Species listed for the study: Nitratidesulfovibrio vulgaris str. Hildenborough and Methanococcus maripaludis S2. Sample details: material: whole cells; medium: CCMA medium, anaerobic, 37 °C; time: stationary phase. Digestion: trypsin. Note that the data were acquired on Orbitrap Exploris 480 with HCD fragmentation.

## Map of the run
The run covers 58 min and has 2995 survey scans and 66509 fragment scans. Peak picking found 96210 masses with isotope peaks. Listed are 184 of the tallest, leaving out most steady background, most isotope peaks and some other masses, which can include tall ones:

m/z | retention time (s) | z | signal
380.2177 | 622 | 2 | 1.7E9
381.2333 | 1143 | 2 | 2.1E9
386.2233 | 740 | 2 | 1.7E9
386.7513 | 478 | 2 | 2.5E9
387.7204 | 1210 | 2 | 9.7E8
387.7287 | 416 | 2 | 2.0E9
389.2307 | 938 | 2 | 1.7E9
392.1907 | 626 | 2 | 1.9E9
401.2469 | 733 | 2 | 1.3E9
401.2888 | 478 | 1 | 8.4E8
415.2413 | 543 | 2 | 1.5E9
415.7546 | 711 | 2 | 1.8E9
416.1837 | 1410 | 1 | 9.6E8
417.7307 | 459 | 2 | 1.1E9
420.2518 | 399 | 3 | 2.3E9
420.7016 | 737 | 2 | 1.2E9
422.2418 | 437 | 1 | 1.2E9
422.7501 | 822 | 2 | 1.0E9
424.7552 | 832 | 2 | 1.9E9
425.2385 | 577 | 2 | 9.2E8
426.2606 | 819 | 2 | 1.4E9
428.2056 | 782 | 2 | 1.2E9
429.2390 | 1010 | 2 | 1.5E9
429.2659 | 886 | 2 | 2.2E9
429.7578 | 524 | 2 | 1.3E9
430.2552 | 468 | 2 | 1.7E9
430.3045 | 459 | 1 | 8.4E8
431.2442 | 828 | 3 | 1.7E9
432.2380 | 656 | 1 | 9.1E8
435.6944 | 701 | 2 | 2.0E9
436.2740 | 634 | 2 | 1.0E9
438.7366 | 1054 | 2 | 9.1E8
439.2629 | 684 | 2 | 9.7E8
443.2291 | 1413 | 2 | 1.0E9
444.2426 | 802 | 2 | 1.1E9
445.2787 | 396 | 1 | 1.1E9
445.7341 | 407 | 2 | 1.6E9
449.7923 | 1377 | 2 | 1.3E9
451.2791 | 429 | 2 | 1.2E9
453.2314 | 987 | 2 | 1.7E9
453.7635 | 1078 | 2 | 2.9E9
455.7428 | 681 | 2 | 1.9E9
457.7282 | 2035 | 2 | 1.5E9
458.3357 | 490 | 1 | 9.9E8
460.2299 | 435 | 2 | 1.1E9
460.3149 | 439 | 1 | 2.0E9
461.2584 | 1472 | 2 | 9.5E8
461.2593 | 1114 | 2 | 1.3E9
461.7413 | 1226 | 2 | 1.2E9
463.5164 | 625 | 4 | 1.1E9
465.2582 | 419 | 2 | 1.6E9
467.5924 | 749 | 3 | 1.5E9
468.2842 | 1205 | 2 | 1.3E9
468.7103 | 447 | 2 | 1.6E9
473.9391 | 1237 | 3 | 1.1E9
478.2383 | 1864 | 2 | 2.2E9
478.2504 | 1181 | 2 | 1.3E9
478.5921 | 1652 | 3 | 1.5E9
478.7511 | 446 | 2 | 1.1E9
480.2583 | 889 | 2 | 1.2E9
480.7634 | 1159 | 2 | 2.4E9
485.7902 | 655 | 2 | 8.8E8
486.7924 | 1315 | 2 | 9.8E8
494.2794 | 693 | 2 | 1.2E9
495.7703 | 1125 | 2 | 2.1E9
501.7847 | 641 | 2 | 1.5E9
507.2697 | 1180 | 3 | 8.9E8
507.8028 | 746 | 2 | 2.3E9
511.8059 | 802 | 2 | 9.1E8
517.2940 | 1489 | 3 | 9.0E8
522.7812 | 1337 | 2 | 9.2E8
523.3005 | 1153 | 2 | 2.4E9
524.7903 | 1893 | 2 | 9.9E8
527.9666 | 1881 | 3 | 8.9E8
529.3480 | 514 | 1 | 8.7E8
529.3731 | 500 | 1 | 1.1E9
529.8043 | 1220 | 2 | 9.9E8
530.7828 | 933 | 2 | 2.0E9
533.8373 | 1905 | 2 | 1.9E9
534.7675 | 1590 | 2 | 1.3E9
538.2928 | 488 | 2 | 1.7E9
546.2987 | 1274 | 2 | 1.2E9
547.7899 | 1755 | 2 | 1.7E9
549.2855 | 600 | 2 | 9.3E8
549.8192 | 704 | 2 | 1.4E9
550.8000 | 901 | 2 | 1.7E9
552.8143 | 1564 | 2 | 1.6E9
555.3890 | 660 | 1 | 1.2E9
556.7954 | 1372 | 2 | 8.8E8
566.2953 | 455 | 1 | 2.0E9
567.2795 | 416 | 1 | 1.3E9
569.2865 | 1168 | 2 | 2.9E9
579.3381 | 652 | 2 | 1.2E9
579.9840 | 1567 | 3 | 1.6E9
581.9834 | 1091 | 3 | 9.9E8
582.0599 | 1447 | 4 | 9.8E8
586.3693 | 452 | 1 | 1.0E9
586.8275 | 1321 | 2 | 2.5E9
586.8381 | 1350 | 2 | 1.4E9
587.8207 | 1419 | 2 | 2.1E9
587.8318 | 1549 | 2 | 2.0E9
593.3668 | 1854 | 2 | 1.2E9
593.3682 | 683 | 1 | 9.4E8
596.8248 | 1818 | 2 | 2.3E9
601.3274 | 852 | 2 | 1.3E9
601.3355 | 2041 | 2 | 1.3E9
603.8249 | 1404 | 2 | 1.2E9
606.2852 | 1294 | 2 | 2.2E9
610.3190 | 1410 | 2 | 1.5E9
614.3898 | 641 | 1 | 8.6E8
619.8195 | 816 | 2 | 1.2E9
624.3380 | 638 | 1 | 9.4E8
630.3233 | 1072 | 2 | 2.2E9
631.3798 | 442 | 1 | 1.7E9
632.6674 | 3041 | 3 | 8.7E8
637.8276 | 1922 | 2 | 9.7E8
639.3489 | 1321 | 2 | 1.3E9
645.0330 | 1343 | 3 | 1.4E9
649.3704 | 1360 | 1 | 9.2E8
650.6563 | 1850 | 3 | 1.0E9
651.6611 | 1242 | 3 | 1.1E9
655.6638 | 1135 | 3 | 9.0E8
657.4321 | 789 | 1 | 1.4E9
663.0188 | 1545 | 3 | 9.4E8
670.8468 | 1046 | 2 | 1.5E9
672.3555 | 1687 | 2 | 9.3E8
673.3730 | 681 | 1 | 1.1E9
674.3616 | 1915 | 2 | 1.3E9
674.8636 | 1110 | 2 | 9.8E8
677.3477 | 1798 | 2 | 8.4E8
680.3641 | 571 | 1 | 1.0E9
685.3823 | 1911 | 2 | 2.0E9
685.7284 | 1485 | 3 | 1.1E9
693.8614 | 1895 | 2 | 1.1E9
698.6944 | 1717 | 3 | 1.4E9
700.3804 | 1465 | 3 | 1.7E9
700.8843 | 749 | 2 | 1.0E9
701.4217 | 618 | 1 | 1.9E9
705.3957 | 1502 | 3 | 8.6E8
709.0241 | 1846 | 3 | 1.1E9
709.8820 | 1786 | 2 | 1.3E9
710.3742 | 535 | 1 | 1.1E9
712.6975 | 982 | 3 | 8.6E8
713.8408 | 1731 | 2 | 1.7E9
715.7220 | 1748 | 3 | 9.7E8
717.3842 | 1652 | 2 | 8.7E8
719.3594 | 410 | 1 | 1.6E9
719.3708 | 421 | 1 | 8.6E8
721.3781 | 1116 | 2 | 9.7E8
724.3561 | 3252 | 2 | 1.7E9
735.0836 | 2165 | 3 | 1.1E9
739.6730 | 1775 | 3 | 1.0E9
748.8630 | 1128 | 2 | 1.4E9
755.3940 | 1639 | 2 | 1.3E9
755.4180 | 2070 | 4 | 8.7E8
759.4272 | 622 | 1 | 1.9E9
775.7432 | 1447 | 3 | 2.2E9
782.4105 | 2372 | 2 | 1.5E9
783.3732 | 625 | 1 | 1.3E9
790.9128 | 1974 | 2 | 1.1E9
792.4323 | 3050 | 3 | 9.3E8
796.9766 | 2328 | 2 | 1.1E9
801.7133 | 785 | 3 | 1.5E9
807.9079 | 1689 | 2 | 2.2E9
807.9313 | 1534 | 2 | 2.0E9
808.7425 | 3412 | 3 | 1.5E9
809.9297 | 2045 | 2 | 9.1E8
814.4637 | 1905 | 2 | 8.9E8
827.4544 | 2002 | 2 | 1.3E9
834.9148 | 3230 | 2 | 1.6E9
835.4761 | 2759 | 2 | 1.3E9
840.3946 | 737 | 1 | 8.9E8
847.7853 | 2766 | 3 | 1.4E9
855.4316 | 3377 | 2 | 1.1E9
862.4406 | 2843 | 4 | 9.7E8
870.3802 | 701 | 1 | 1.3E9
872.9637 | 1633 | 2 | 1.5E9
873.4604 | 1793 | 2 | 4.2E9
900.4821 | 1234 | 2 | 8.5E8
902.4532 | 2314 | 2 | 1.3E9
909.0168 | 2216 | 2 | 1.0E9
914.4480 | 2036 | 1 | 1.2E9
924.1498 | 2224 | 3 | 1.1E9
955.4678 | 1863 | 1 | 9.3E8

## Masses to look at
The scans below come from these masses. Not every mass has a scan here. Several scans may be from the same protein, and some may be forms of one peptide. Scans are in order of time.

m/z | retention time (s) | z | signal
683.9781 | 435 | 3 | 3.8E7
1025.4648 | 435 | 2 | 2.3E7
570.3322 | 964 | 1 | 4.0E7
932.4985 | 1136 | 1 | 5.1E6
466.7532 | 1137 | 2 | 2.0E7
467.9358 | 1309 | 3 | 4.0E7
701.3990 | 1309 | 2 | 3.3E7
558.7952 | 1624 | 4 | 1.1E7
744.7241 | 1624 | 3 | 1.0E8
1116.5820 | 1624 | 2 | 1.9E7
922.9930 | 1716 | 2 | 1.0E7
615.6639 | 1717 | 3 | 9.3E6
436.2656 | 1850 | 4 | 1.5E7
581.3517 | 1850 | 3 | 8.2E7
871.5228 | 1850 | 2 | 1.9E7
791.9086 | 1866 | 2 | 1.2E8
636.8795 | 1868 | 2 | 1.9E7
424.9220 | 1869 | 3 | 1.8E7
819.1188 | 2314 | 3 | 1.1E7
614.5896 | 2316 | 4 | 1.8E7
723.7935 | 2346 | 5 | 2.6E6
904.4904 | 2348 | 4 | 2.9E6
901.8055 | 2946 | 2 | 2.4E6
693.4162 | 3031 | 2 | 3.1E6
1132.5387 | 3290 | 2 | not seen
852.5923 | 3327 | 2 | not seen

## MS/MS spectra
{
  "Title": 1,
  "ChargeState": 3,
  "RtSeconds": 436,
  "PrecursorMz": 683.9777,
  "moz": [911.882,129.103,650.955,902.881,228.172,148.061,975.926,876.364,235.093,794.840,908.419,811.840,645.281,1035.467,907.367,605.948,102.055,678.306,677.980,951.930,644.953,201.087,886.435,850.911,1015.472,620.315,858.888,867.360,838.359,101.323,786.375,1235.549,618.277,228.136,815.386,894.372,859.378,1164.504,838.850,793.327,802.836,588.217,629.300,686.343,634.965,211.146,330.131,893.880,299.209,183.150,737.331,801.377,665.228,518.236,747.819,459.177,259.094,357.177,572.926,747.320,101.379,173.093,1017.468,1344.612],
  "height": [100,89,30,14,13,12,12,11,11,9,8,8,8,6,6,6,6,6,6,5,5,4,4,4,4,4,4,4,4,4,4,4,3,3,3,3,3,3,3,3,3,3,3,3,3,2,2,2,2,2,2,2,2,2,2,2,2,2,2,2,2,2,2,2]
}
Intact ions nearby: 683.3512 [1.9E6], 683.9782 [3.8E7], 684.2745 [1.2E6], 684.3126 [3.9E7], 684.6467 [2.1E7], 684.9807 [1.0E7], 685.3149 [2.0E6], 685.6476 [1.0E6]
Peak annotations:
148.061: y1 +E
235.093: y2 +S
665.228: y6
793.327: y7 +K
907.367: y8 +N
1035.467: y9 +K
518.236: y9^2
1164.504: y10 +E
1235.549: y11 +A
618.277: y11^2
747.320: y13^2 +EE
811.840: y14^2 +E
876.364: y15^2 +E
911.882: y16^2 +A
975.926: y17^2 +K
650.955: y17^3
228.172: b2 +VK
299.209: b3 +A
686.343: b6 +EEE
815.386: b7 +E
1015.472: b9 +AE
629.300: b11^2 +KN
786.375: b14^2 +KGE
850.911: b15^2 +E
908.419: b16^2 +D
951.930: b17^2 +S
1017.468: y9-H2O
802.836: y14-H2O^2
867.360: y15-H2O^2
902.881: y16-H2O^2
211.146: b2-NH3
677.980: prec-H2O^3
678.306: prec-NH3^3
173.093: internal-AE-CO
201.087: internal-AE
259.094: internal-EE
330.131: internal-AEE
459.177: internal-AEEE
102.055: immonium E
747.819: y13^2+i
Putative IDs:
  VKAEEEEAEKNKGEEDSE, 99%
Protein: Proteasome subunit alpha (psmA, Q6M0L9, Methanococcus maripaludis)

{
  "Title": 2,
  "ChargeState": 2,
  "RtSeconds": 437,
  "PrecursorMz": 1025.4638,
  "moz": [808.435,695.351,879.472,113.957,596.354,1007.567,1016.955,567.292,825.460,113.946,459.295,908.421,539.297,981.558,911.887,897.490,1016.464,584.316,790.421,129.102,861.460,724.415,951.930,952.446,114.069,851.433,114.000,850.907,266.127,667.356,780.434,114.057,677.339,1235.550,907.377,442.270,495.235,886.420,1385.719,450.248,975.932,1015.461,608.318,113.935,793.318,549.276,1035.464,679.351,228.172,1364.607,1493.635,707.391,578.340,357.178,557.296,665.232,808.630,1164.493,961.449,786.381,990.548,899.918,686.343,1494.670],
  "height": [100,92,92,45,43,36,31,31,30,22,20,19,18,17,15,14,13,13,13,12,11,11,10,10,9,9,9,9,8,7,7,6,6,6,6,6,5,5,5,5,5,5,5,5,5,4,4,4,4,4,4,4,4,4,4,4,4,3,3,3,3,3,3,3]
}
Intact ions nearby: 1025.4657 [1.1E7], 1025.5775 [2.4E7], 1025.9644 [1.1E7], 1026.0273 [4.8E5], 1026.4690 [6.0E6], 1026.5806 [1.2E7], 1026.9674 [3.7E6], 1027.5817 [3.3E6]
Same neutral mass as scan 1, in a different charge state and at about the same time. The peaks in common include that scan's y6, y7, y8, y9, y10, y11, y16^2 and y17^2.
Peak annotations:
665.232: y6
793.318: y7 +K
907.377: y8 +N
1035.464: y9 +K
1164.493: y10 +E
1235.550: y11 +A
1364.607: y12 +E
1493.635: y13 +E
911.887: y16^2 +AEE
975.932: y17^2 +K
228.172: b2 +VK
557.296: b5 +AEE
686.343: b6 +E
886.420: b8 +EA
1015.461: b9 +E
1385.719: b12 +KNK
786.381: b14^2 +GE
850.907: b15^2 +E
908.421: b16^2 +D
951.930: b17^2 +S
899.918: b16-NH3^2
1016.464: prec-H2O^2
1016.955: prec-NH3^2
Putative IDs:
  VKAEEEEAEKNKGEEDSE, 99%
Protein: Proteasome subunit alpha (psmA, Q6M0L9, Methanococcus maripaludis)

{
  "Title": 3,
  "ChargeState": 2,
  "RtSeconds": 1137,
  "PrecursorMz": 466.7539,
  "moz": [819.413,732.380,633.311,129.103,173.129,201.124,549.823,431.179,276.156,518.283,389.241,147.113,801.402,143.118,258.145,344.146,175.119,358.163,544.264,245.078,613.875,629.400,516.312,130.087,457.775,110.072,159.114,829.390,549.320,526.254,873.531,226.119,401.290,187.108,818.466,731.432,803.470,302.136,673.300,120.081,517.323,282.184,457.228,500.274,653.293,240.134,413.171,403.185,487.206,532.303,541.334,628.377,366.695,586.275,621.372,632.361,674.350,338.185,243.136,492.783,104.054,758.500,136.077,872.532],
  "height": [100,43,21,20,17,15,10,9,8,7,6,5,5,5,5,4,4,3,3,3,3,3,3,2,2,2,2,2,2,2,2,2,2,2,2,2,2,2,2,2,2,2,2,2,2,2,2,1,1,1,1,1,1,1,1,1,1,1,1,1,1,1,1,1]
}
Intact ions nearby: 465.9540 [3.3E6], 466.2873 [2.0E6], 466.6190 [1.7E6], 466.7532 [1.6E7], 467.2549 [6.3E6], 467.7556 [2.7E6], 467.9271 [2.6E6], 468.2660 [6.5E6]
Peak annotations:
147.113: y1 +K
276.156: y2 +E
389.241: y3 +I
518.283: y4 +E
633.311: y5 +D
732.380: y6 +V
366.695: y6^2
819.413: y7 +S
201.124: b2 +IS
544.264: b5 +VDE
129.103: y1-H2O
130.087: y1-NH3
258.145: y2-H2O
500.274: y4-H2O
801.402: y7-H2O
282.184: b3-H2O
526.254: b5-H2O
173.129: a2
159.114: internal-SV-CO
187.108: internal-SV
243.136: internal-EI
245.078: internal-DE
302.136: internal-SVD
344.146: internal-VDE
358.163: internal-DEI
431.179: internal-SVDE
457.228: internal-VDEI
487.206: internal-DEIE
Putative IDs:
  ISVDEIEK, 99%
Protein: Proteasome subunit alpha (psmA, Q6M0L9, Methanococcus maripaludis)

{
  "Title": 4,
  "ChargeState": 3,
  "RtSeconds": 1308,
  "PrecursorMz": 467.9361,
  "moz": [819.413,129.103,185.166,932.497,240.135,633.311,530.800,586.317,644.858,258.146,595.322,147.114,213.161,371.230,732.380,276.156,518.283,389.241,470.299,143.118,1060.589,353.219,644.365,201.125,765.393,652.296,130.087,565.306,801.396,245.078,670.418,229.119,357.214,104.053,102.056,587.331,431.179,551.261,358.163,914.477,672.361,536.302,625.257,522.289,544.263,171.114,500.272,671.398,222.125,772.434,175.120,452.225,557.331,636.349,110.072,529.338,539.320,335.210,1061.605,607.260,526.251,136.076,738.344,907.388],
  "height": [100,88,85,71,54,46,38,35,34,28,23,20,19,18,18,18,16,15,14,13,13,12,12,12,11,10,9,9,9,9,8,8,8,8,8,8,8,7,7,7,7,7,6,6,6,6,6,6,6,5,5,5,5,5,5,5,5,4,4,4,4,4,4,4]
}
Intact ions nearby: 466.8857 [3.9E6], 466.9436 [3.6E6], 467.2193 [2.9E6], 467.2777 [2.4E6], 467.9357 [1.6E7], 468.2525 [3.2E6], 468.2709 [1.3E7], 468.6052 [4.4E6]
Against scan 3, this peptide measures about 469.29 Da heavier. The peaks in common include that scan's y1, y2, y3, y4, y5, y6 and y7. Shifted by that mass: scan 3's b2 to 670.418 (b6 here).
Peak annotations:
147.114: y1 +K
276.156: y2 +E
389.241: y3 +I
518.283: y4 +E
633.311: y5 +D
732.380: y6 +V
819.413: y7 +S
932.497: y8 +I
1060.589: y9 +K
530.800: y9^2
595.322: y10^2 +E
644.858: y11^2 +V
213.161: b2 +LV
470.299: b4 +EK
670.418: b6 +IS
129.103: y1-H2O
130.087: y1-NH3
258.146: y2-H2O
371.230: y3-H2O
500.272: y4-H2O
801.396: y7-H2O
522.289: y9-NH3^2
586.317: y10-H2O^2
185.166: a2
201.125: internal-IS
229.119: internal-VE
245.078: internal-DE
357.214: internal-VEK
358.163: internal-DEI
431.179: internal-SVDE
102.056: immonium E
Putative IDs:
  LVEKISVDEIEK, 99%
Protein: Proteasome subunit alpha (psmA, Q6M0L9, Methanococcus maripaludis)

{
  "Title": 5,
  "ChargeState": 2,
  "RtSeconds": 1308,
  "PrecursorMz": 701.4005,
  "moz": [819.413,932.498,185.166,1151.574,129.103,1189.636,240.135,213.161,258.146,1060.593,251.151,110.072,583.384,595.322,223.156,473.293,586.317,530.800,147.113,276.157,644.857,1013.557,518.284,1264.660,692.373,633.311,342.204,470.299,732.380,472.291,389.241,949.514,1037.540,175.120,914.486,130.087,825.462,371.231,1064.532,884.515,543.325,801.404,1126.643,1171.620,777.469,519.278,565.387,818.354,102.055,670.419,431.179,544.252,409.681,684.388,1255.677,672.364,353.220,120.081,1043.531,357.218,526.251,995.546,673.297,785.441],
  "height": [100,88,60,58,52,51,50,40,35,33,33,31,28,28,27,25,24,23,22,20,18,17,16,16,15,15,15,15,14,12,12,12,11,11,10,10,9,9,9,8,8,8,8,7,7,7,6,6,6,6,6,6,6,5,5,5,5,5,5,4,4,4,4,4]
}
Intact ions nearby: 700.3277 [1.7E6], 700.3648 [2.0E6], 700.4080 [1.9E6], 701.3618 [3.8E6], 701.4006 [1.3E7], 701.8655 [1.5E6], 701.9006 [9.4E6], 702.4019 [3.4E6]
The same neutral mass as scan 4, in a different charge state and at about the same time. Shared peaks include scan 4's y5, y6, y7, y8, y9, y9^2, y10^2 and y11^2.
Peak annotations:
147.113: y1 +K
276.157: y2 +E
389.241: y3 +I
518.284: y4 +E
633.311: y5 +D
732.380: y6 +V
819.413: y7 +S
932.498: y8 +I
1060.593: y9 +K
530.800: y9^2
1189.636: y10 +E
595.322: y10^2
644.857: y11^2 +V
213.161: b2 +LV
342.204: b3 +E
470.299: b4 +K
583.384: b5 +I
670.419: b6 +S
884.515: b8 +VD
1013.557: b9 +E
1126.643: b10 +I
1255.677: b11 +E
129.103: y1-H2O
130.087: y1-NH3
258.146: y2-H2O
371.231: y3-H2O
801.404: y7-H2O
914.486: y8-H2O
1171.620: y10-H2O
586.317: y10-H2O^2
995.546: b9-H2O
185.166: a2
431.179: internal-SVDE
102.055: immonium E
Putative IDs:
  LVEKISVDEIEK, 99%
Protein: Proteasome subunit alpha (psmA, Q6M0L9, Methanococcus maripaludis)
Further peaks fit a co-eluting peptide: HLSDGDIVLYNR [z=2] - y1 175.120, b2 251.151, y6 777.469, y8 949.514, y10 1151.574, y11 1264.660

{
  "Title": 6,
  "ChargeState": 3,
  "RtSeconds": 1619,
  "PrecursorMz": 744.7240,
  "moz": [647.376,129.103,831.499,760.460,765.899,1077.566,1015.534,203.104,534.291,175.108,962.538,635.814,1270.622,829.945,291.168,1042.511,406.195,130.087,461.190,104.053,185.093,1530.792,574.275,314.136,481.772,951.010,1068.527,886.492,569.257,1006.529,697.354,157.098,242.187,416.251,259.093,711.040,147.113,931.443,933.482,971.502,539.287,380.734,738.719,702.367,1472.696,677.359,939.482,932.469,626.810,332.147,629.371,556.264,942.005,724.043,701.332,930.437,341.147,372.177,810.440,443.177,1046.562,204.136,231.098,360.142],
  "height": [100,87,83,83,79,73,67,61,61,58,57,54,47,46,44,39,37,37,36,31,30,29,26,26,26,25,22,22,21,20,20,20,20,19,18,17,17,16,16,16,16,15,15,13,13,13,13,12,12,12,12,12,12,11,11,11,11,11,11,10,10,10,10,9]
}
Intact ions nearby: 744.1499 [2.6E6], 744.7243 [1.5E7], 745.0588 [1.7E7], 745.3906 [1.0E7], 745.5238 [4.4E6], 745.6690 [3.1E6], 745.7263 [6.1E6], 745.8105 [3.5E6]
Peak annotations:
147.113: y1 +K
204.136: y2 +G
291.168: y3 +S
406.195: y4 +D
534.291: y5 +K
647.376: y6 +I
760.460: y7 +I
380.734: y7^2
831.499: y8 +A
416.251: y8^2
962.538: y9 +M
481.772: y9^2
1077.566: y10 +D
539.287: y10^2
1530.792: y14
765.899: y14^2
829.945: y15^2 +K
886.492: y16^2 +L
951.010: y17^2 +E
1015.534: y18^2 +E
677.359: y18^3
711.040: y19^3 +T
203.104: b2 +TT
332.147: b3 +E
461.190: b4 +E
574.275: b5 +L
702.367: b6 +K
1042.511: b9 +PEN
1270.622: b11 +ID
635.814: b11^2
701.332: b12^2 +M
1472.696: b13 +A
971.502: b17^2
129.103: y1-H2O
130.087: y1-NH3
629.371: y6-H2O
942.005: y17-H2O^2
1006.529: y18-H2O^2
185.093: b2-H2O
314.136: b3-H2O
443.177: b4-H2O
556.264: b5-H2O
626.810: b11-H2O^2
175.108: a2
738.719: prec-H2O^3
231.098: internal-TE
242.187: internal-LK
259.093: internal-EE
341.147: internal-PEN
360.142: internal-TEE
372.177: internal-EEL
569.257: internal-PENID
104.053: immonium M
Putative IDs:
  TTEELKPENIDMAIIKDSGK, 99%
Protein: Proteasome subunit alpha (psmA, Q6M0L9, Methanococcus maripaludis)

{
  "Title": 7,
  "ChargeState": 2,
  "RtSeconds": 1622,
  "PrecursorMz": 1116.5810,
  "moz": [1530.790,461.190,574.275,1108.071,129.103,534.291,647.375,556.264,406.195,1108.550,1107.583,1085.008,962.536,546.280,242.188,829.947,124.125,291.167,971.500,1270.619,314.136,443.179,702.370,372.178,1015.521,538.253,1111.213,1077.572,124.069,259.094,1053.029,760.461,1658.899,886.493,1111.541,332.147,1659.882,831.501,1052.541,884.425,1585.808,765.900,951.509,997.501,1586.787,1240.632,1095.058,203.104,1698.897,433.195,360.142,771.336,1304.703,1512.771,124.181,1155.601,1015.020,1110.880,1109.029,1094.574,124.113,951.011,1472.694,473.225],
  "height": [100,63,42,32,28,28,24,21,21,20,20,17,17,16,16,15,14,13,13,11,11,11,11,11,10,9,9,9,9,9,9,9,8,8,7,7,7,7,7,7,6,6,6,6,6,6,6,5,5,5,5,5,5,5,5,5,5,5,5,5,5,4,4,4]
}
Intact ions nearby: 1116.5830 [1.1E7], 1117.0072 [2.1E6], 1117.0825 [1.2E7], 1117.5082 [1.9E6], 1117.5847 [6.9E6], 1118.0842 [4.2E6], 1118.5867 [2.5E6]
Same neutral mass as scan 6, in a different charge state and at about the same time. Shared peaks include scan 6's y8, y9, y10, y14, y14^2, y15^2, y16^2 and y17^2.
Peak annotations:
291.167: y3 +SGK
406.195: y4 +D
534.291: y5 +K
647.375: y6 +I
760.461: y7 +I
831.501: y8 +A
962.536: y9 +M
1077.572: y10 +D
1304.703: y12 +NI
1530.790: y14 +PE
765.900: y14^2
1658.899: y15 +K
829.947: y15^2
886.493: y16^2 +L
951.011: y17^2 +E
203.104: b2 +TT
332.147: b3 +E
461.190: b4 +E
574.275: b5 +L
702.370: b6 +K
1155.601: b10
1270.619: b11 +D
1472.694: b13 +MA
971.500: b17^2
1015.020: b18^2 +S
129.103: y1-H2O
1512.771: y14-H2O
314.136: b3-H2O
443.179: b4-H2O
556.264: b5-H2O
433.195: a4
546.280: a5
1107.583: prec-H2O^2
1108.071: prec-NH3^2
242.188: internal-LK
259.094: internal-EE
360.142: internal-TEE
372.178: internal-EEL
473.225: internal-TEEL
951.509: y17^2+i
1015.521: b18^2+i
Putative IDs:
  TTEELKPENIDMAIIKDSGK, 99%
Protein: Proteasome subunit alpha (psmA, Q6M0L9, Methanococcus maripaludis)

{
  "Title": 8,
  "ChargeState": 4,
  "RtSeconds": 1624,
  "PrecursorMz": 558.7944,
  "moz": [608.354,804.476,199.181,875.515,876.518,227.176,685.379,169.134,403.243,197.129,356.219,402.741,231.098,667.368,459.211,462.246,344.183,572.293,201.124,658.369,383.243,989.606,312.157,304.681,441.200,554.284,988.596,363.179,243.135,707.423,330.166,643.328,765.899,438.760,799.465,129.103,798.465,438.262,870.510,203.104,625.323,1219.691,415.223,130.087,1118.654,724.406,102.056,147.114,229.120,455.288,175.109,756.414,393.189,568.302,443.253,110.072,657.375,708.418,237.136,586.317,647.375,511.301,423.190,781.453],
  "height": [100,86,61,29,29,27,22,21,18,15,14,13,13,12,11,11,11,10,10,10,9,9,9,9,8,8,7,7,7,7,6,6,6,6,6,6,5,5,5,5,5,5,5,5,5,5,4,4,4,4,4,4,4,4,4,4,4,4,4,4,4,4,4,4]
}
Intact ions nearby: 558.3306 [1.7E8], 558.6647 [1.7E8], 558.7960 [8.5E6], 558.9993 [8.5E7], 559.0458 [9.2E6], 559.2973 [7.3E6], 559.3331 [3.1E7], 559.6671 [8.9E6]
The same neutral mass as scan 7, in a different charge state and at about the same time. Shared peaks include that scan's b2, y6 and y14^2.
Peak annotations:
147.114: y1 +K
647.375: y6
765.899: y14^2
203.104: b2 +TT
129.103: y1-H2O
130.087: y1-NH3
175.109: a2
554.284: prec-H2O^4
102.056: immonium E
Putative IDs:
  TTEELKPENIDMAIIKDSGK, 60%
Protein: Proteasome subunit alpha (psmA, Q6M0L9, Methanococcus maripaludis), if the peptide is right
Further peaks fit a co-eluting peptide: LLEVTEIAPVPQHVK [z=3] - b2 227.176, b3 356.219, y3 383.243, b4 455.288, y4 511.301, y5 608.354, b6 685.379, y6 707.423, b7 798.465, y7 804.476, y8 875.515, y9 988.596

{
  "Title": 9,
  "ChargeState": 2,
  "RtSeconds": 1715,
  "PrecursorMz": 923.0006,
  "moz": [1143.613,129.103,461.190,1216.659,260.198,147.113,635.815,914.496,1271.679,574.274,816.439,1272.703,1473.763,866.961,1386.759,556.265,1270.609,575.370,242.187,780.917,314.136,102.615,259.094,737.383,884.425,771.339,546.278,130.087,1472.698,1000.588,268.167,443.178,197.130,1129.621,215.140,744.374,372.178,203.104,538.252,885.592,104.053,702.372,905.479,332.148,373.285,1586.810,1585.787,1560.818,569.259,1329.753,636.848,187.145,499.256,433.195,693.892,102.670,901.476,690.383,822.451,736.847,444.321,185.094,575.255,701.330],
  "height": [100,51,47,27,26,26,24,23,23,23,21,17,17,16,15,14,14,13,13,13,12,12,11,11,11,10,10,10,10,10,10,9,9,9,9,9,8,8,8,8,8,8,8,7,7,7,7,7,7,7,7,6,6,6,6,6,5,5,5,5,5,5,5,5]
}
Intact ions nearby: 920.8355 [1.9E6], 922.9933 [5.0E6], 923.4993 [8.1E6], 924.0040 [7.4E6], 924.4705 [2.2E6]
Against scan 7, the neutral mass is about 387.16 Da lighter. Recurring here: scan 7's b2, b3, b4, b5, b6, b11 and b13. Moved by the same mass: that scan's y14 to 1143.613 (y10 here).
Peak annotations:
147.113: y1 +K
260.198: y2 +I
373.285: y3 +I
444.321: y4 +A
690.383: y6 +DM
1143.613: y10
203.104: b2 +TT
332.148: b3 +E
461.190: b4 +E
574.274: b5 +L
702.372: b6 +K
1270.609: b11
635.815: b11^2
701.330: b12^2 +M
1472.698: b13 +A
736.847: b13^2
1585.787: b14 +I
129.103: y1-H2O
130.087: y1-NH3
242.187: y2-H2O
185.094: b2-H2O
314.136: b3-H2O
443.178: b4-H2O
556.265: b5-H2O
433.195: a4
546.278: a5
259.094: internal-EE
372.178: internal-EEL
569.259: internal-PENID
104.053: immonium M
Putative IDs:
  TTEELKPENIDMAIIK, 90%
Protein: Proteasome subunit alpha (psmA, Q6M0L9, Methanococcus maripaludis)

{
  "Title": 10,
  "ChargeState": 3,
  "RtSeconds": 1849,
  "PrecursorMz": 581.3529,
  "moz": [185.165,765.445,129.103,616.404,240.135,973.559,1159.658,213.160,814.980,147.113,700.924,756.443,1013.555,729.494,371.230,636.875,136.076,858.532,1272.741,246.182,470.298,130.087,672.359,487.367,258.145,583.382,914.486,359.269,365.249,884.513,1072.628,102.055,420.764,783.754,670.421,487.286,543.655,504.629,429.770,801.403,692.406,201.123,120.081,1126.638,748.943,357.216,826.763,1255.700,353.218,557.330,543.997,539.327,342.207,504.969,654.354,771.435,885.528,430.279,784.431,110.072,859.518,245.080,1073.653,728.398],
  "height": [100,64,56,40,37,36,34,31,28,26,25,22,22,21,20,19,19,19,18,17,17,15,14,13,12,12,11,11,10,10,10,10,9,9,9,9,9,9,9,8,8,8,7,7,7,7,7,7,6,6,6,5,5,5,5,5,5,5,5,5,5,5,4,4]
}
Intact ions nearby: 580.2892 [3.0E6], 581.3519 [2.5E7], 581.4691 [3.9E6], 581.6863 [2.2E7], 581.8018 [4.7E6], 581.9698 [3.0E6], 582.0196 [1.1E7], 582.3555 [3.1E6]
Compared with scan 4, the neutral mass is about 340.25 Da heavier. Shared peaks include that scan's b2, b4, b6 and y1. Shifted by that mass: scan 4's y2 to 616.404 (y5 here), y3 to 729.494 (y6 here), y4 to 858.532 (y7 here), y5 to 973.559 (y8 here), y6 to 1072.628 (y9 here).
Peak annotations:
147.113: y1 +K
246.182: y2 +V
359.269: y3 +I
487.367: y4 +K
616.404: y5 +E
729.494: y6 +I
365.249: y6^2
858.532: y7 +E
429.770: y7^2
973.559: y8 +D
487.286: y8^2
1072.628: y9 +V
1159.658: y10 +S
1272.741: y11 +I
636.875: y11^2
700.924: y12^2 +K
765.445: y13^2 +E
814.980: y14^2 +V
543.655: y14^3
213.160: b2 +LV
342.207: b3 +E
470.298: b4 +K
583.382: b5 +I
670.421: b6 +S
884.513: b8 +VD
1013.555: b9 +E
1126.638: b10 +I
129.103: y1-H2O
130.087: y1-NH3
420.764: y7-H2O^2
692.406: y12-NH3^2
756.443: y13-H2O^2
185.165: a2
201.123: internal-IS
240.135: internal-EK-H2O
245.080: internal-DE
258.145: internal-EK
353.218: internal-EKI-H2O
357.216: internal-VEK
371.230: internal-EKI
102.055: immonium E
Putative IDs:
  LVEKISVDEIEKIVK, 99%
Protein: Proteasome subunit alpha (psmA, Q6M0L9, Methanococcus maripaludis)

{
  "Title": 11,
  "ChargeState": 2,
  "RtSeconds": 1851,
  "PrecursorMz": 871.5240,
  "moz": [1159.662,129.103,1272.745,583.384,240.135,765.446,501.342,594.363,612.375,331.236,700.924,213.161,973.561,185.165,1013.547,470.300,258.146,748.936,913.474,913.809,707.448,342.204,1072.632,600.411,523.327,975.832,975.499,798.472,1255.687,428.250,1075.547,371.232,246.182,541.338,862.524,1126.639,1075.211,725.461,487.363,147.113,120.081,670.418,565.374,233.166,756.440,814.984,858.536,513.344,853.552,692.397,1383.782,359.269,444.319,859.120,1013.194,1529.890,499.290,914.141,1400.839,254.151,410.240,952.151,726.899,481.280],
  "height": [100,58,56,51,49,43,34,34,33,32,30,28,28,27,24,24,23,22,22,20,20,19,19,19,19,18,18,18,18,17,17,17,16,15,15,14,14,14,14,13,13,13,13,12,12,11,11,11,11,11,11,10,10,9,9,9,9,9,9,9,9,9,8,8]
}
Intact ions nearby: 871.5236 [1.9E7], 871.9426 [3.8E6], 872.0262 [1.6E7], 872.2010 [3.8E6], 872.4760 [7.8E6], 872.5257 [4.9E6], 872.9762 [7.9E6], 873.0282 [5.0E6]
The same neutral mass as scan 10, in a different charge state and at about the same time. Shared peaks include that scan's y7, y8, y9, y10, y11, y12^2, y13^2 and y14^2.
Peak annotations:
147.113: y1 +K
246.182: y2 +V
359.269: y3 +I
487.363: y4 +K
858.536: y7 +EIE
973.561: y8 +D
1072.632: y9 +V
1159.662: y10 +S
1272.745: y11 +I
1400.839: y12 +K
700.924: y12^2
1529.890: y13 +E
765.446: y13^2
814.984: y14^2 +V
213.161: b2 +LV
342.204: b3 +E
470.300: b4 +K
583.384: b5 +I
670.418: b6 +S
1013.547: b9 +VDE
1126.639: b10 +I
1255.687: b11 +E
1383.782: b12 +K
692.397: b12^2
748.936: b13^2 +I
798.472: b14^2 +V
129.103: y1-H2O
756.440: y13-H2O^2
565.374: b5-H2O
185.165: a2
862.524: prec-H2O^2
240.135: internal-EK-H2O
258.146: internal-EK
371.232: internal-EKI
Putative IDs:
  LVEKISVDEIEKIVK, 99%
Protein: Proteasome subunit alpha (psmA, Q6M0L9, Methanococcus maripaludis)

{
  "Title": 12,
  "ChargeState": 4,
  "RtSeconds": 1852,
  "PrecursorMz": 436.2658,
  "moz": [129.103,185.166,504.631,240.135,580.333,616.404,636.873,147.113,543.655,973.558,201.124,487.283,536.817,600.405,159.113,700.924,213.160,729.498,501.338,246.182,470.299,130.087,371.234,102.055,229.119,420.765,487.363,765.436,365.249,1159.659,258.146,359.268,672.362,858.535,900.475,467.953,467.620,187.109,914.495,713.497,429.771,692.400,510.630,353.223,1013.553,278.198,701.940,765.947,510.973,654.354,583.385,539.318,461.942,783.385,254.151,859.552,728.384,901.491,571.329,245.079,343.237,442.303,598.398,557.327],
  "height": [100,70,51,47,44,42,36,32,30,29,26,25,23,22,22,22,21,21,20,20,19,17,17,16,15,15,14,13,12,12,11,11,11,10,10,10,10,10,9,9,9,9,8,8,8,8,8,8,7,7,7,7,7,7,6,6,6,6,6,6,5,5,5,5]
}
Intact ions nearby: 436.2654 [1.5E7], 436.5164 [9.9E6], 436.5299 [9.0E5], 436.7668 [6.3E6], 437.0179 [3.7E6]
The same neutral mass as scan 11, at another charge and at about the same time. Recurring here: that scan's y2, y3, y4, y7, y8, y10, y12^2 and y13^2.
Peak annotations:
147.113: y1 +K
246.182: y2 +V
359.268: y3 +I
487.363: y4 +K
616.404: y5 +E
729.498: y6 +I
365.249: y6^2
858.535: y7 +E
429.771: y7^2
973.558: y8 +D
487.283: y8^2
536.817: y9^2 +V
1159.659: y10 +S
580.333: y10^2
636.873: y11^2 +I
700.924: y12^2 +K
467.620: y12^3
765.436: y13^2 +E
510.630: y13^3
543.655: y14^3 +V
213.160: b2 +LV
470.299: b4 +EK
583.385: b5 +I
1013.553: b9
692.400: b12^2 +IEK
129.103: y1-H2O
130.087: y1-NH3
598.398: y5-H2O
420.765: y7-H2O^2
571.329: y10-H2O^2
185.166: a2
442.303: a4
159.113: internal-SV-CO
187.109: internal-SV
201.124: internal-IS
229.119: internal-VE
240.135: internal-EK-H2O
245.079: internal-DE
258.146: internal-EK
102.055: immonium E
467.953: y12^3+i
Putative IDs:
  LVEKISVDEIEKIVK, 99%
Protein: Proteasome subunit alpha (psmA, Q6M0L9, Methanococcus maripaludis)

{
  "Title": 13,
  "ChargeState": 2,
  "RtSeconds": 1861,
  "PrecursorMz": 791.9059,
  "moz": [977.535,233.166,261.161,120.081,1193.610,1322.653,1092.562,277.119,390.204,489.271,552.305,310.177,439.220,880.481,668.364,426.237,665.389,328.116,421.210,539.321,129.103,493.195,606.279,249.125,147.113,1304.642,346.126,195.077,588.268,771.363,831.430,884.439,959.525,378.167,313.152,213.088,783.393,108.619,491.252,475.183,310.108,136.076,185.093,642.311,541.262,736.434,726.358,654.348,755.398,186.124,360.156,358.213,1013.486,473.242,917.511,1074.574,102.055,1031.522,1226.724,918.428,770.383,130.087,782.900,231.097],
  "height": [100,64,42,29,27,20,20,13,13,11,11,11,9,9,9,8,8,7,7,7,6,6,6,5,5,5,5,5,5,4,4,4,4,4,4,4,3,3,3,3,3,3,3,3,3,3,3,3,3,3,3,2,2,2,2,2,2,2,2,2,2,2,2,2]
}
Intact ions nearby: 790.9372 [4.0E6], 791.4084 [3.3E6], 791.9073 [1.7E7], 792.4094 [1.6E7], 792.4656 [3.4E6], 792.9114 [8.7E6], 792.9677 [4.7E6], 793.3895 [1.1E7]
Peak annotations:
147.113: y1 +K
310.177: y2 +Y
439.220: y3 +E
552.305: y4 +I
665.389: y5 +L
736.434: y6 +A
880.481: y8 +SG
977.535: y9 +P
489.271: y9^2
1092.562: y10 +D
1193.610: y11 +T
1322.653: y12 +E
261.161: b2 +LF
390.204: b3 +E
491.252: b4 +T
606.279: b5 +D
918.428: b9
129.103: y1-H2O
130.087: y1-NH3
421.210: y3-H2O
959.525: y9-H2O
1304.642: y12-H2O
726.358: y13-H2O^2
473.242: b4-H2O
588.268: b5-H2O
233.166: a2
782.900: prec-H2O^2
783.393: prec-NH3^2
185.093: internal-PS
213.088: internal-DP
231.097: internal-ET
249.125: internal-FE-CO
277.119: internal-FE
313.152: internal-PSGA
328.116: internal-ETD-H2O
346.126: internal-ETD
360.156: internal-FET-H2O
378.167: internal-FET
426.237: internal-PSGAL
493.195: internal-FETD
539.321: internal-PSGALI
102.055: immonium E
120.081: immonium F
136.076: immonium Y
Putative IDs:
  LFETDPSGALIEYK, 99%
Protein: Proteasome subunit alpha (psmA, Q6M0L9, Methanococcus maripaludis)

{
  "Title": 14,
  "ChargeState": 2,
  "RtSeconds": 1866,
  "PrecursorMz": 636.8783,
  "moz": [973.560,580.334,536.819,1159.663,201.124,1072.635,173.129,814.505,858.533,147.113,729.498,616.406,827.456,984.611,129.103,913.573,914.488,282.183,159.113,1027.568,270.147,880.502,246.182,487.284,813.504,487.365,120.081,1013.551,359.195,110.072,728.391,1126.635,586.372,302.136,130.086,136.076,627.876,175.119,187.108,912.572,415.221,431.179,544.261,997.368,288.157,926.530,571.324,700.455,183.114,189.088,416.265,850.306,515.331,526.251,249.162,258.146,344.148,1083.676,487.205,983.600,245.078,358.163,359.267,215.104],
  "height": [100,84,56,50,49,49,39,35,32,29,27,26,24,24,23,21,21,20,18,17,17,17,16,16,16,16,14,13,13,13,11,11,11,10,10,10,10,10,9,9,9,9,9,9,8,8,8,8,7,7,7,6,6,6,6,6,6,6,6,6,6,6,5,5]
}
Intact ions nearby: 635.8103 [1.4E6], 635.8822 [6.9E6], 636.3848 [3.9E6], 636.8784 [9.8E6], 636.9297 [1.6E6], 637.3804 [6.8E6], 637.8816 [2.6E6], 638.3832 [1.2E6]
Against scan 3, the neutral mass is about 340.25 Da heavier. The peaks in common include that scan's b2, b5 and y1. Moved by the same mass, divided by the ion's charge: scan 3's y2 to 616.406 (y5 here), y4 to 858.533 (y7 here), y5 to 973.560 (y8 here), y6 to 1072.635 (y9 here), y6^2 to 536.819 (y9^2 here).
Peak annotations:
147.113: y1 +K
246.182: y2 +V
359.267: y3 +I
487.365: y4 +K
616.406: y5 +E
858.533: y7 +EI
973.560: y8 +D
487.284: y8^2
1072.635: y9 +V
536.819: y9^2
1159.663: y10 +S
580.334: y10^2
201.124: b2 +IS
415.221: b4 +VD
544.261: b5 +E
914.488: b8 +IEK
1027.568: b9 +I
1126.635: b10 +V
129.103: y1-H2O
130.086: y1-NH3
571.324: y10-H2O^2
183.114: b2-H2O
282.183: b3-H2O
526.251: b5-H2O
173.129: a2
627.876: prec-H2O^2
159.113: internal-SV-CO
187.108: internal-SV
215.104: internal-VD
245.078: internal-DE
258.146: internal-EK
302.136: internal-SVD
344.148: internal-VDE
358.163: internal-DEI
431.179: internal-SVDE
487.205: internal-DEIE
Putative IDs:
  ISVDEIEKIVK, 99%
Protein: Proteasome subunit alpha (psmA, Q6M0L9, Methanococcus maripaludis)
Further peaks fit a co-eluting peptide: STVAVNLAVGLAR [z=2] - y1 175.119, b2 189.088, b3 288.157, b4 359.195, y4 416.265, y5 515.331, y6 586.372, y9 912.572, y10 983.600

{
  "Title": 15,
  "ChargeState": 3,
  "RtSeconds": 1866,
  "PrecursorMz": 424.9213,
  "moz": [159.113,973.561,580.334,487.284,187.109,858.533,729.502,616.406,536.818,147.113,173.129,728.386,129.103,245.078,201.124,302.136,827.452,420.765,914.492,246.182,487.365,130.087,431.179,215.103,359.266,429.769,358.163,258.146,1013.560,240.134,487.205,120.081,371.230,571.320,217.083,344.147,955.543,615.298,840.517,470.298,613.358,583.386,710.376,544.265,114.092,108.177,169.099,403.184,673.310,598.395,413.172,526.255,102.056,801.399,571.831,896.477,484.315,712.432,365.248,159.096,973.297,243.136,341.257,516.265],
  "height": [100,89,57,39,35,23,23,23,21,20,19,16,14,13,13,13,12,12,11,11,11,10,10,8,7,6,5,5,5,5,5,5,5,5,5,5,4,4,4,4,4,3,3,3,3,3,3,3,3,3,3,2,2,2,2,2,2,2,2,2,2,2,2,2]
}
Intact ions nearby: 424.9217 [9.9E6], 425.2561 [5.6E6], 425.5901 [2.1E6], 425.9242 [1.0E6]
Same neutral mass as scan 14, in a different charge state and at about the same time. Recurring here: that scan's y3, y4, y5, y7, y8, y8^2, y9^2 and y10^2.
Peak annotations:
147.113: y1 +K
246.182: y2 +V
359.266: y3 +I
487.365: y4 +K
616.406: y5 +E
365.248: y6^2 +I
858.533: y7 +E
429.769: y7^2
973.561: y8 +D
487.284: y8^2
536.818: y9^2 +V
580.334: y10^2 +S
201.124: b2 +IS
544.265: b5 +VDE
914.492: b8 +IEK
129.103: y1-H2O
130.087: y1-NH3
341.257: y3-H2O
598.395: y5-H2O
840.517: y7-H2O
420.765: y7-H2O^2
955.543: y8-H2O
526.255: b5-H2O
896.477: b8-H2O
173.129: a2
516.265: a5
159.113: internal-SV-CO
169.099: internal-SV-H2O
187.109: internal-SV
215.103: internal-VD
217.083: internal-DE-CO
240.134: internal-EK-H2O
243.136: internal-EI
245.078: internal-DE
258.146: internal-EK
302.136: internal-SVD
344.147: internal-VDE
358.163: internal-DEI
371.230: internal-IEK
431.179: internal-SVDE
470.298: internal-EKIV
484.315: internal-IEKI
487.205: internal-DEIE
102.056: immonium E
Putative IDs:
  ISVDEIEKIVK, 99%
Protein: Proteasome subunit alpha (psmA, Q6M0L9, Methanococcus maripaludis)

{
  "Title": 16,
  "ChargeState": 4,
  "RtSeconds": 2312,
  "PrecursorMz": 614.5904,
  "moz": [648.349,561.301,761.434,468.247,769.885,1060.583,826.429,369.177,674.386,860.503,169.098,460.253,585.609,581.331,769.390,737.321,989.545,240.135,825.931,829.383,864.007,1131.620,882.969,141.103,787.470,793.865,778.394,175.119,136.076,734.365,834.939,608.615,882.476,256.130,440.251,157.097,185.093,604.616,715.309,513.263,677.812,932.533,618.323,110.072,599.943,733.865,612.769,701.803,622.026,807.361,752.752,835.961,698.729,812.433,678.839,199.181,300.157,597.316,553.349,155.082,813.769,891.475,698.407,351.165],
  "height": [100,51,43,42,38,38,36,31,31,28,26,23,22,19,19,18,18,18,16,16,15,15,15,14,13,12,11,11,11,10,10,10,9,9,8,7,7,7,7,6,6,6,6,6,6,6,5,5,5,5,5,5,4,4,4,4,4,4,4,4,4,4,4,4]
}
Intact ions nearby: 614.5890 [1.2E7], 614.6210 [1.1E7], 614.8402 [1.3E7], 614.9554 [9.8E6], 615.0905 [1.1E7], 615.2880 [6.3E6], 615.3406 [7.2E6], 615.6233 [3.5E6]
Peak annotations:
175.119: y1 +R
460.253: y4 +GID
561.301: y5 +T
674.386: y6 +I
787.470: y7 +L
864.007: y17^2
932.533: y18^2 +H
622.026: y18^3
752.752: y21^3 +YTQ
778.394: b15^2
834.939: b16^2 +L
891.475: b17^2 +L
733.865: b14-H2O^2
734.365: b14-NH3^2
769.390: b15-H2O^2
769.885: b15-NH3^2
825.931: b16-H2O^2
826.429: b16-NH3^2
882.476: b17-H2O^2
882.969: b17-NH3^2
989.545: b19-H2O^2
110.072: immonium H
136.076: immonium Y
Putative IDs:
  QAYTQHGGARPFGLALLITGIDR, 90%
Protein: Proteasome subunit alpha (psmA, Q6M0L9, Methanococcus maripaludis)

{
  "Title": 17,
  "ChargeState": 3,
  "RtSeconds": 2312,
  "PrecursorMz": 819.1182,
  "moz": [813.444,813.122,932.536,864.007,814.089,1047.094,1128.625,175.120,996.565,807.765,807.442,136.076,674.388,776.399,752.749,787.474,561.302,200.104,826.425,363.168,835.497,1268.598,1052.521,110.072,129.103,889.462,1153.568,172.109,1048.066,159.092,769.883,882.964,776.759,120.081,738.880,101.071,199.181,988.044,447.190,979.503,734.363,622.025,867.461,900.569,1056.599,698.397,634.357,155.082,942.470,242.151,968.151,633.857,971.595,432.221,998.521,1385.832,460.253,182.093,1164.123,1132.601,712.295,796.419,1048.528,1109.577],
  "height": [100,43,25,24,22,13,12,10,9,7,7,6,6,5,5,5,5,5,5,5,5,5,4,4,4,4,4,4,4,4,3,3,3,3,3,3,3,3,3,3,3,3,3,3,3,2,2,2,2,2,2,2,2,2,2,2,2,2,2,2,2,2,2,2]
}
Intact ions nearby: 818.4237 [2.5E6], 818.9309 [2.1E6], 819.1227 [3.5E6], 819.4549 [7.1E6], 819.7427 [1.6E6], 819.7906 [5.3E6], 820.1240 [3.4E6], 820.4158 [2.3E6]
Same neutral mass as scan 16, in a different charge state and at about the same time. The peaks in common include scan 16's y1, y4, y5, y6, y7, y17^2, y18^2 and y21^3.
Peak annotations:
175.120: y1 +R
460.253: y4 +GID
561.302: y5 +T
674.388: y6 +I
787.474: y7 +L
971.595: y9 +AL
1385.832: y13
835.497: y16^2 +GAR
864.007: y17^2 +G
932.536: y18^2 +H
996.565: y19^2 +Q
1047.094: y20^2 +T
698.397: y20^3
1128.625: y21^2 +Y
752.749: y21^3
200.104: b2 +QA
363.168: b3 +Y
988.044: y19-NH3^2
182.093: b2-H2O
447.190: b4-NH3
734.363: b14-NH3^2
769.883: b15-NH3^2
826.425: b16-NH3^2
882.964: b17-NH3^2
1132.601: b22-NH3^2
101.071: a1
172.109: a2
813.122: prec-H2O^3
813.444: prec-NH3^3
242.151: internal-GLA
110.072: immonium H
120.081: immonium F
136.076: immonium Y
Putative IDs:
  QAYTQHGGARPFGLALLITGIDR, 99%
Protein: Proteasome subunit alpha (psmA, Q6M0L9, Methanococcus maripaludis)

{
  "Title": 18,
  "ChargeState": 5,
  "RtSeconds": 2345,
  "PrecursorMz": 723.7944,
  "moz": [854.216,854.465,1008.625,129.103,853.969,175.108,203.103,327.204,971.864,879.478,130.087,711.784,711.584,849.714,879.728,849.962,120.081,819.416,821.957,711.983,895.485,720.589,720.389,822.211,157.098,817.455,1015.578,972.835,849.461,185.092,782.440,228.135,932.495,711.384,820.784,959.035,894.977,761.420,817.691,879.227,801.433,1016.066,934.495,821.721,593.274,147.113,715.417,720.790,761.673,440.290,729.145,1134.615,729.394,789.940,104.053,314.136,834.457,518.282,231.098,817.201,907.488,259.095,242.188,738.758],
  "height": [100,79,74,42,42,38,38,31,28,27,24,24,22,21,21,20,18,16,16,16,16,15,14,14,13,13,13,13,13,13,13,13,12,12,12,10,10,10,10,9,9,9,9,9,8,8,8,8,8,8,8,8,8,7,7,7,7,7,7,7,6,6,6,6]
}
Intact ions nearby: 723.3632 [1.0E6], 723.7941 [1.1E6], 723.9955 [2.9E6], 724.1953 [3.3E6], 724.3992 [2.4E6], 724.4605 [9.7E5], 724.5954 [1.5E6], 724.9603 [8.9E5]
Against scan 4, this peptide measures about 2213.15 Da heavier. Shared peaks include that scan's y1, y4, y7 and y8.
Peak annotations:
147.113: y1 +K
518.282: y4 +EIE
819.416: y7 +SVD
932.495: y8 +I
894.977: y16^2
959.035: y17^2 +K
1015.578: y18^2 +I
738.758: y20^3 +AI
782.440: y21^3 +M
820.784: y22^3 +D
971.864: y26^3
203.103: b2 +TT
129.103: y1-H2O
130.087: y1-NH3
185.092: b2-H2O
314.136: b3-H2O
175.108: a2
720.389: prec-NH3^5
104.053: immonium M
720.589: prec-NH3^5+i
720.790: prec-NH3^5+2i
895.485: y16^2+i
Putative IDs:
  TTEELKPENIDMAIIKDSGKLVEKISVDEIEK, 90%
Protein: Proteasome subunit alpha (psmA, Q6M0L9, Methanococcus maripaludis)

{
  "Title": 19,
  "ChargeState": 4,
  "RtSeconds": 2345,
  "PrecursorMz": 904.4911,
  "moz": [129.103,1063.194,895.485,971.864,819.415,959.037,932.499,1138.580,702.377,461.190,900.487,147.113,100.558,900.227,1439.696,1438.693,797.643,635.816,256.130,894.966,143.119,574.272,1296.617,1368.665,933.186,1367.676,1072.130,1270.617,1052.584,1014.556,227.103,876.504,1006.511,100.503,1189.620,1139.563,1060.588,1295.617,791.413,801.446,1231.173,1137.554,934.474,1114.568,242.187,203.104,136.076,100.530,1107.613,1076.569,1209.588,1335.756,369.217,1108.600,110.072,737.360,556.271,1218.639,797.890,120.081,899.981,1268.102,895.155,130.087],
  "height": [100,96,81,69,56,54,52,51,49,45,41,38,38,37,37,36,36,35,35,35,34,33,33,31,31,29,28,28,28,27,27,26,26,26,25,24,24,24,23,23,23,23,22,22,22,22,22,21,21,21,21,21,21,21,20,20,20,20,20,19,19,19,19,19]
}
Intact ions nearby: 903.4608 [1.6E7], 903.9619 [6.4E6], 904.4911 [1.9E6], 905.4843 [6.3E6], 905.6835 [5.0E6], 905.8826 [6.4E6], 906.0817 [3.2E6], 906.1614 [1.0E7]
The same neutral mass as scan 18, in a different charge state and at about the same time. The peaks in common include that scan's b2, y1, y7, y8, y16^2, y17^2 and y26^3.
Peak annotations:
147.113: y1 +K
819.415: y7
932.499: y8 +I
1060.588: y9 +K
1189.620: y10 +E
894.966: y16^2
959.037: y17^2 +K
1072.130: y19^2 +II
1107.613: y20^2 +A
971.864: y26^3
1014.556: y27^3 +K
203.104: b2 +TT
461.190: b4 +EE
574.272: b5 +L
702.377: b6 +K
1270.617: b11
635.816: b11^2
895.155: b24^3
129.103: y1-H2O
130.087: y1-NH3
556.271: b5-H2O
1138.580: b10-NH3
1006.511: b18-NH3^2
899.981: prec-H2O^4
900.227: prec-NH3^4
227.103: internal-PE
242.187: internal-LK
Putative IDs:
  TTEELKPENIDMAIIKDSGKLVEKISVDEIEK, 90%
Protein: Proteasome subunit alpha (psmA, Q6M0L9, Methanococcus maripaludis)

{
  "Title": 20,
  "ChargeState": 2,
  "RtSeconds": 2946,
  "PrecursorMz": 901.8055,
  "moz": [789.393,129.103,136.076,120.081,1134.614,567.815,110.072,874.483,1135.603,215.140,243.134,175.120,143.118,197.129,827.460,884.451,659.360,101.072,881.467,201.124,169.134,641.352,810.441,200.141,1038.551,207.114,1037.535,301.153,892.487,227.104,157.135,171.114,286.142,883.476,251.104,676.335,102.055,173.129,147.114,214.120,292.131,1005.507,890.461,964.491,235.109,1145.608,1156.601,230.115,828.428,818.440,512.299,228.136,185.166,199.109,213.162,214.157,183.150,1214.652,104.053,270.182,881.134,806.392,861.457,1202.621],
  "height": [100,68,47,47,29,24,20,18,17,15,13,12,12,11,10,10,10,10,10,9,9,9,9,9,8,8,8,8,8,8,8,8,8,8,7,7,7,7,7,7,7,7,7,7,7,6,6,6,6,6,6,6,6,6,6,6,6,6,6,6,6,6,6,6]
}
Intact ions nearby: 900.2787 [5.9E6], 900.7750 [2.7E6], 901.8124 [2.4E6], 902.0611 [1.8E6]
Peak annotations: no assignments
Putative IDs: not identified

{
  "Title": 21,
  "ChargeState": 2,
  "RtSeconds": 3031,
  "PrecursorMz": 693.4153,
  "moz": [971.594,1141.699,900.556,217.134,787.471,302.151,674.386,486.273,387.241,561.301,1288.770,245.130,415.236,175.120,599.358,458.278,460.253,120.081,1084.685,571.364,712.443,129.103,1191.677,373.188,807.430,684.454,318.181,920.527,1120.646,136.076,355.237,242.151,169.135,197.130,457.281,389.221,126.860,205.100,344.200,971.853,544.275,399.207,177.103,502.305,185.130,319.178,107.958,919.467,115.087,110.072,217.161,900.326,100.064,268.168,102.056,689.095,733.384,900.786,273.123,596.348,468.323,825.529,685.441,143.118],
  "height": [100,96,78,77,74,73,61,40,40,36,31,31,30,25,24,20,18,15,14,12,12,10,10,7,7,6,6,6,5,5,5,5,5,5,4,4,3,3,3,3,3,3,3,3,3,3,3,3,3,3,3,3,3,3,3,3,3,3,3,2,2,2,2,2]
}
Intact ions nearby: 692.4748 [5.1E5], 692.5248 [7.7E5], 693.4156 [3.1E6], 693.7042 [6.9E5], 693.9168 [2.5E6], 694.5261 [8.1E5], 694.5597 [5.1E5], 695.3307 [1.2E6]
Compared with scan 16, this peptide measures about 1069.52 Da lighter. Shared peaks include that scan's y1, y4, y5, y6 and y7.
Peak annotations:
175.120: y1 +R
460.253: y4 +GID
561.301: y5 +T
674.386: y6 +I
787.471: y7 +L
900.556: y8 +L
971.594: y9 +A
1084.685: y10 +L
1141.699: y11 +G
1288.770: y12 +F
245.130: b2 +PF
302.151: b3 +G
415.236: b4 +L
486.273: b5 +A
599.358: b6 +L
712.443: b7 +L
825.529: b8 +I
273.123: y2-NH3
544.275: y5-NH3
217.134: a2
387.241: a4
458.278: a5
571.364: a6
177.103: internal-FG-CO
185.130: internal-LA
205.100: internal-FG
242.151: internal-GLA
318.181: internal-FGL
355.237: internal-GLAL
389.221: internal-FGLA
120.081: immonium F
Putative IDs:
  PFGLALLITGIDR, 99%
Protein: Proteasome subunit alpha (psmA, Q6M0L9, Methanococcus maripaludis)

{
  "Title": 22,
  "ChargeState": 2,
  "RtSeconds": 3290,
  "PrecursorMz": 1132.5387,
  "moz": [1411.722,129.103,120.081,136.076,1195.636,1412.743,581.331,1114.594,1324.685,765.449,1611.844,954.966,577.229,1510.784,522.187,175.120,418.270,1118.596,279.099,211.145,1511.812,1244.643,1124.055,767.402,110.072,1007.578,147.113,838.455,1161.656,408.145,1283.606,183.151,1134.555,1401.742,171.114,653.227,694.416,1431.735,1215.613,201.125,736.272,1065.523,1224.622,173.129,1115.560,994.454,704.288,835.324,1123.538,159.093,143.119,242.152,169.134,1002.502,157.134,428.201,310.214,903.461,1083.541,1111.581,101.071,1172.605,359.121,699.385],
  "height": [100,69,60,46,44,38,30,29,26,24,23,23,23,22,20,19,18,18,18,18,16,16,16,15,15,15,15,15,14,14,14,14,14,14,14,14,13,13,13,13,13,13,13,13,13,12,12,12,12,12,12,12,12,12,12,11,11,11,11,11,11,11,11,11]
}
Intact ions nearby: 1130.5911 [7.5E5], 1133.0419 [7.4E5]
Peak annotations:
147.113: y1 +K
418.270: y4 +ALS
581.331: y5 +Y
694.416: y6 +L
765.449: y7 +A
1007.578: y9 +EL
1195.636: y11 +GM
1324.685: y12 +E
1411.722: y13 +S
1510.784: y14 +V
1611.844: y15 +T
279.099: b2 +YD
408.145: b3 +E
522.187: b4 +N
653.227: b5 +M
129.103: y1-H2O
736.272: b6-H2O
835.324: b7-H2O
1123.538: prec-H2O^2
359.121: internal-DEN
136.076: immonium Y
Putative IDs:
  YDENMTVSEGMELALYALSK, 99%
Protein: Proteasome subunit alpha (psmA, Q6M0L9, Methanococcus maripaludis)

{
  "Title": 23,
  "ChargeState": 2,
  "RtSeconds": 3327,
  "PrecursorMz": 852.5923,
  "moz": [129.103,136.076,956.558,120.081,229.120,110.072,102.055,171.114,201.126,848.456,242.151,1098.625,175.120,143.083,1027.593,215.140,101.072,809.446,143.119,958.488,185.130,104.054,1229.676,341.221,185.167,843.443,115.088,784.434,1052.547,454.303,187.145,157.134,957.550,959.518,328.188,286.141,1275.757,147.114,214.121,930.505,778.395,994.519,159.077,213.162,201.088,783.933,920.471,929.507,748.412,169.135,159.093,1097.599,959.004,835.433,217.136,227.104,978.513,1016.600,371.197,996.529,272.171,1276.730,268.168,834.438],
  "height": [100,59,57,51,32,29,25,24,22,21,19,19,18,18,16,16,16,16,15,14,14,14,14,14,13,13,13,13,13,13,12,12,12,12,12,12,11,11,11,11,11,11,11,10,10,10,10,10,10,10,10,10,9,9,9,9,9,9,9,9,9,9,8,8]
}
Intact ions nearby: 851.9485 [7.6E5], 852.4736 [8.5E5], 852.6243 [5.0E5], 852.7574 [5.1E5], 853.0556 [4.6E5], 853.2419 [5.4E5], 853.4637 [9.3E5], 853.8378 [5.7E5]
Peak annotations: no assignments
Putative IDs: unidentified

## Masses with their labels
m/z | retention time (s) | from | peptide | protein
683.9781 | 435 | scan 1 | VKAEEEEAEKNKGEEDSE | psmA
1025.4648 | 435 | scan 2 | VKAEEEEAEKNKGEEDSE | psmA
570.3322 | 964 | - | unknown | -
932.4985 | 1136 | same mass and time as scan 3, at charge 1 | ISVDEIEK | psmA
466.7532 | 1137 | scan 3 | ISVDEIEK | psmA
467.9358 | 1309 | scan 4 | LVEKISVDEIEK | psmA
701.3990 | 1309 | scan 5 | LVEKISVDEIEK | psmA
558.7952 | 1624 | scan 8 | TTEELKPENIDMAIIKDSGK (uncertain) | psmA, if the peptide is right
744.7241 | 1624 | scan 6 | TTEELKPENIDMAIIKDSGK | psmA
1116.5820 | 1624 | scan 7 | TTEELKPENIDMAIIKDSGK | psmA
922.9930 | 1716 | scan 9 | TTEELKPENIDMAIIK | psmA
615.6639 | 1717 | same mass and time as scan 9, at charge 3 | TTEELKPENIDMAIIK | psmA
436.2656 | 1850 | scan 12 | LVEKISVDEIEKIVK | psmA
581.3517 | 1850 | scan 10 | LVEKISVDEIEKIVK | psmA
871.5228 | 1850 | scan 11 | LVEKISVDEIEKIVK | psmA
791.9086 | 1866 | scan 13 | LFETDPSGALIEYK | psmA
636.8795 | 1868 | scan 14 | ISVDEIEKIVK | psmA
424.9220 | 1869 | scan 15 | ISVDEIEKIVK | psmA
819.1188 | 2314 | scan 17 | QAYTQHGGARPFGLALLITGIDR | psmA
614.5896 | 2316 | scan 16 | QAYTQHGGARPFGLALLITGIDR | psmA
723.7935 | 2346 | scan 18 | TTEELKPENIDMAIIKDSGKLVEKISVDEIEK | psmA
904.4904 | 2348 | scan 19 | TTEELKPENIDMAIIKDSGKLVEKISVDEIEK | psmA
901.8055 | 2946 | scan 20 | unknown | -
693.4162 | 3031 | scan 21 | PFGLALLITGIDR | psmA
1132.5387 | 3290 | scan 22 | YDENMTVSEGMELALYALSK | psmA
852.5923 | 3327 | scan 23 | unknown | -

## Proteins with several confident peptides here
- Scans 1, 2, 3, 4, 5, 6, 7, 9, 10, 11, 12, 13, 14, 15, 16, 17, 18, 19, 21 and 22: 12 peptides of Proteasome subunit alpha (psmA, Q6M0L9, Methanococcus maripaludis). These scans cover residues 123-145, 150-163, 182-236 and 242-259 of its 259 residues. Scan 8 may belong here too.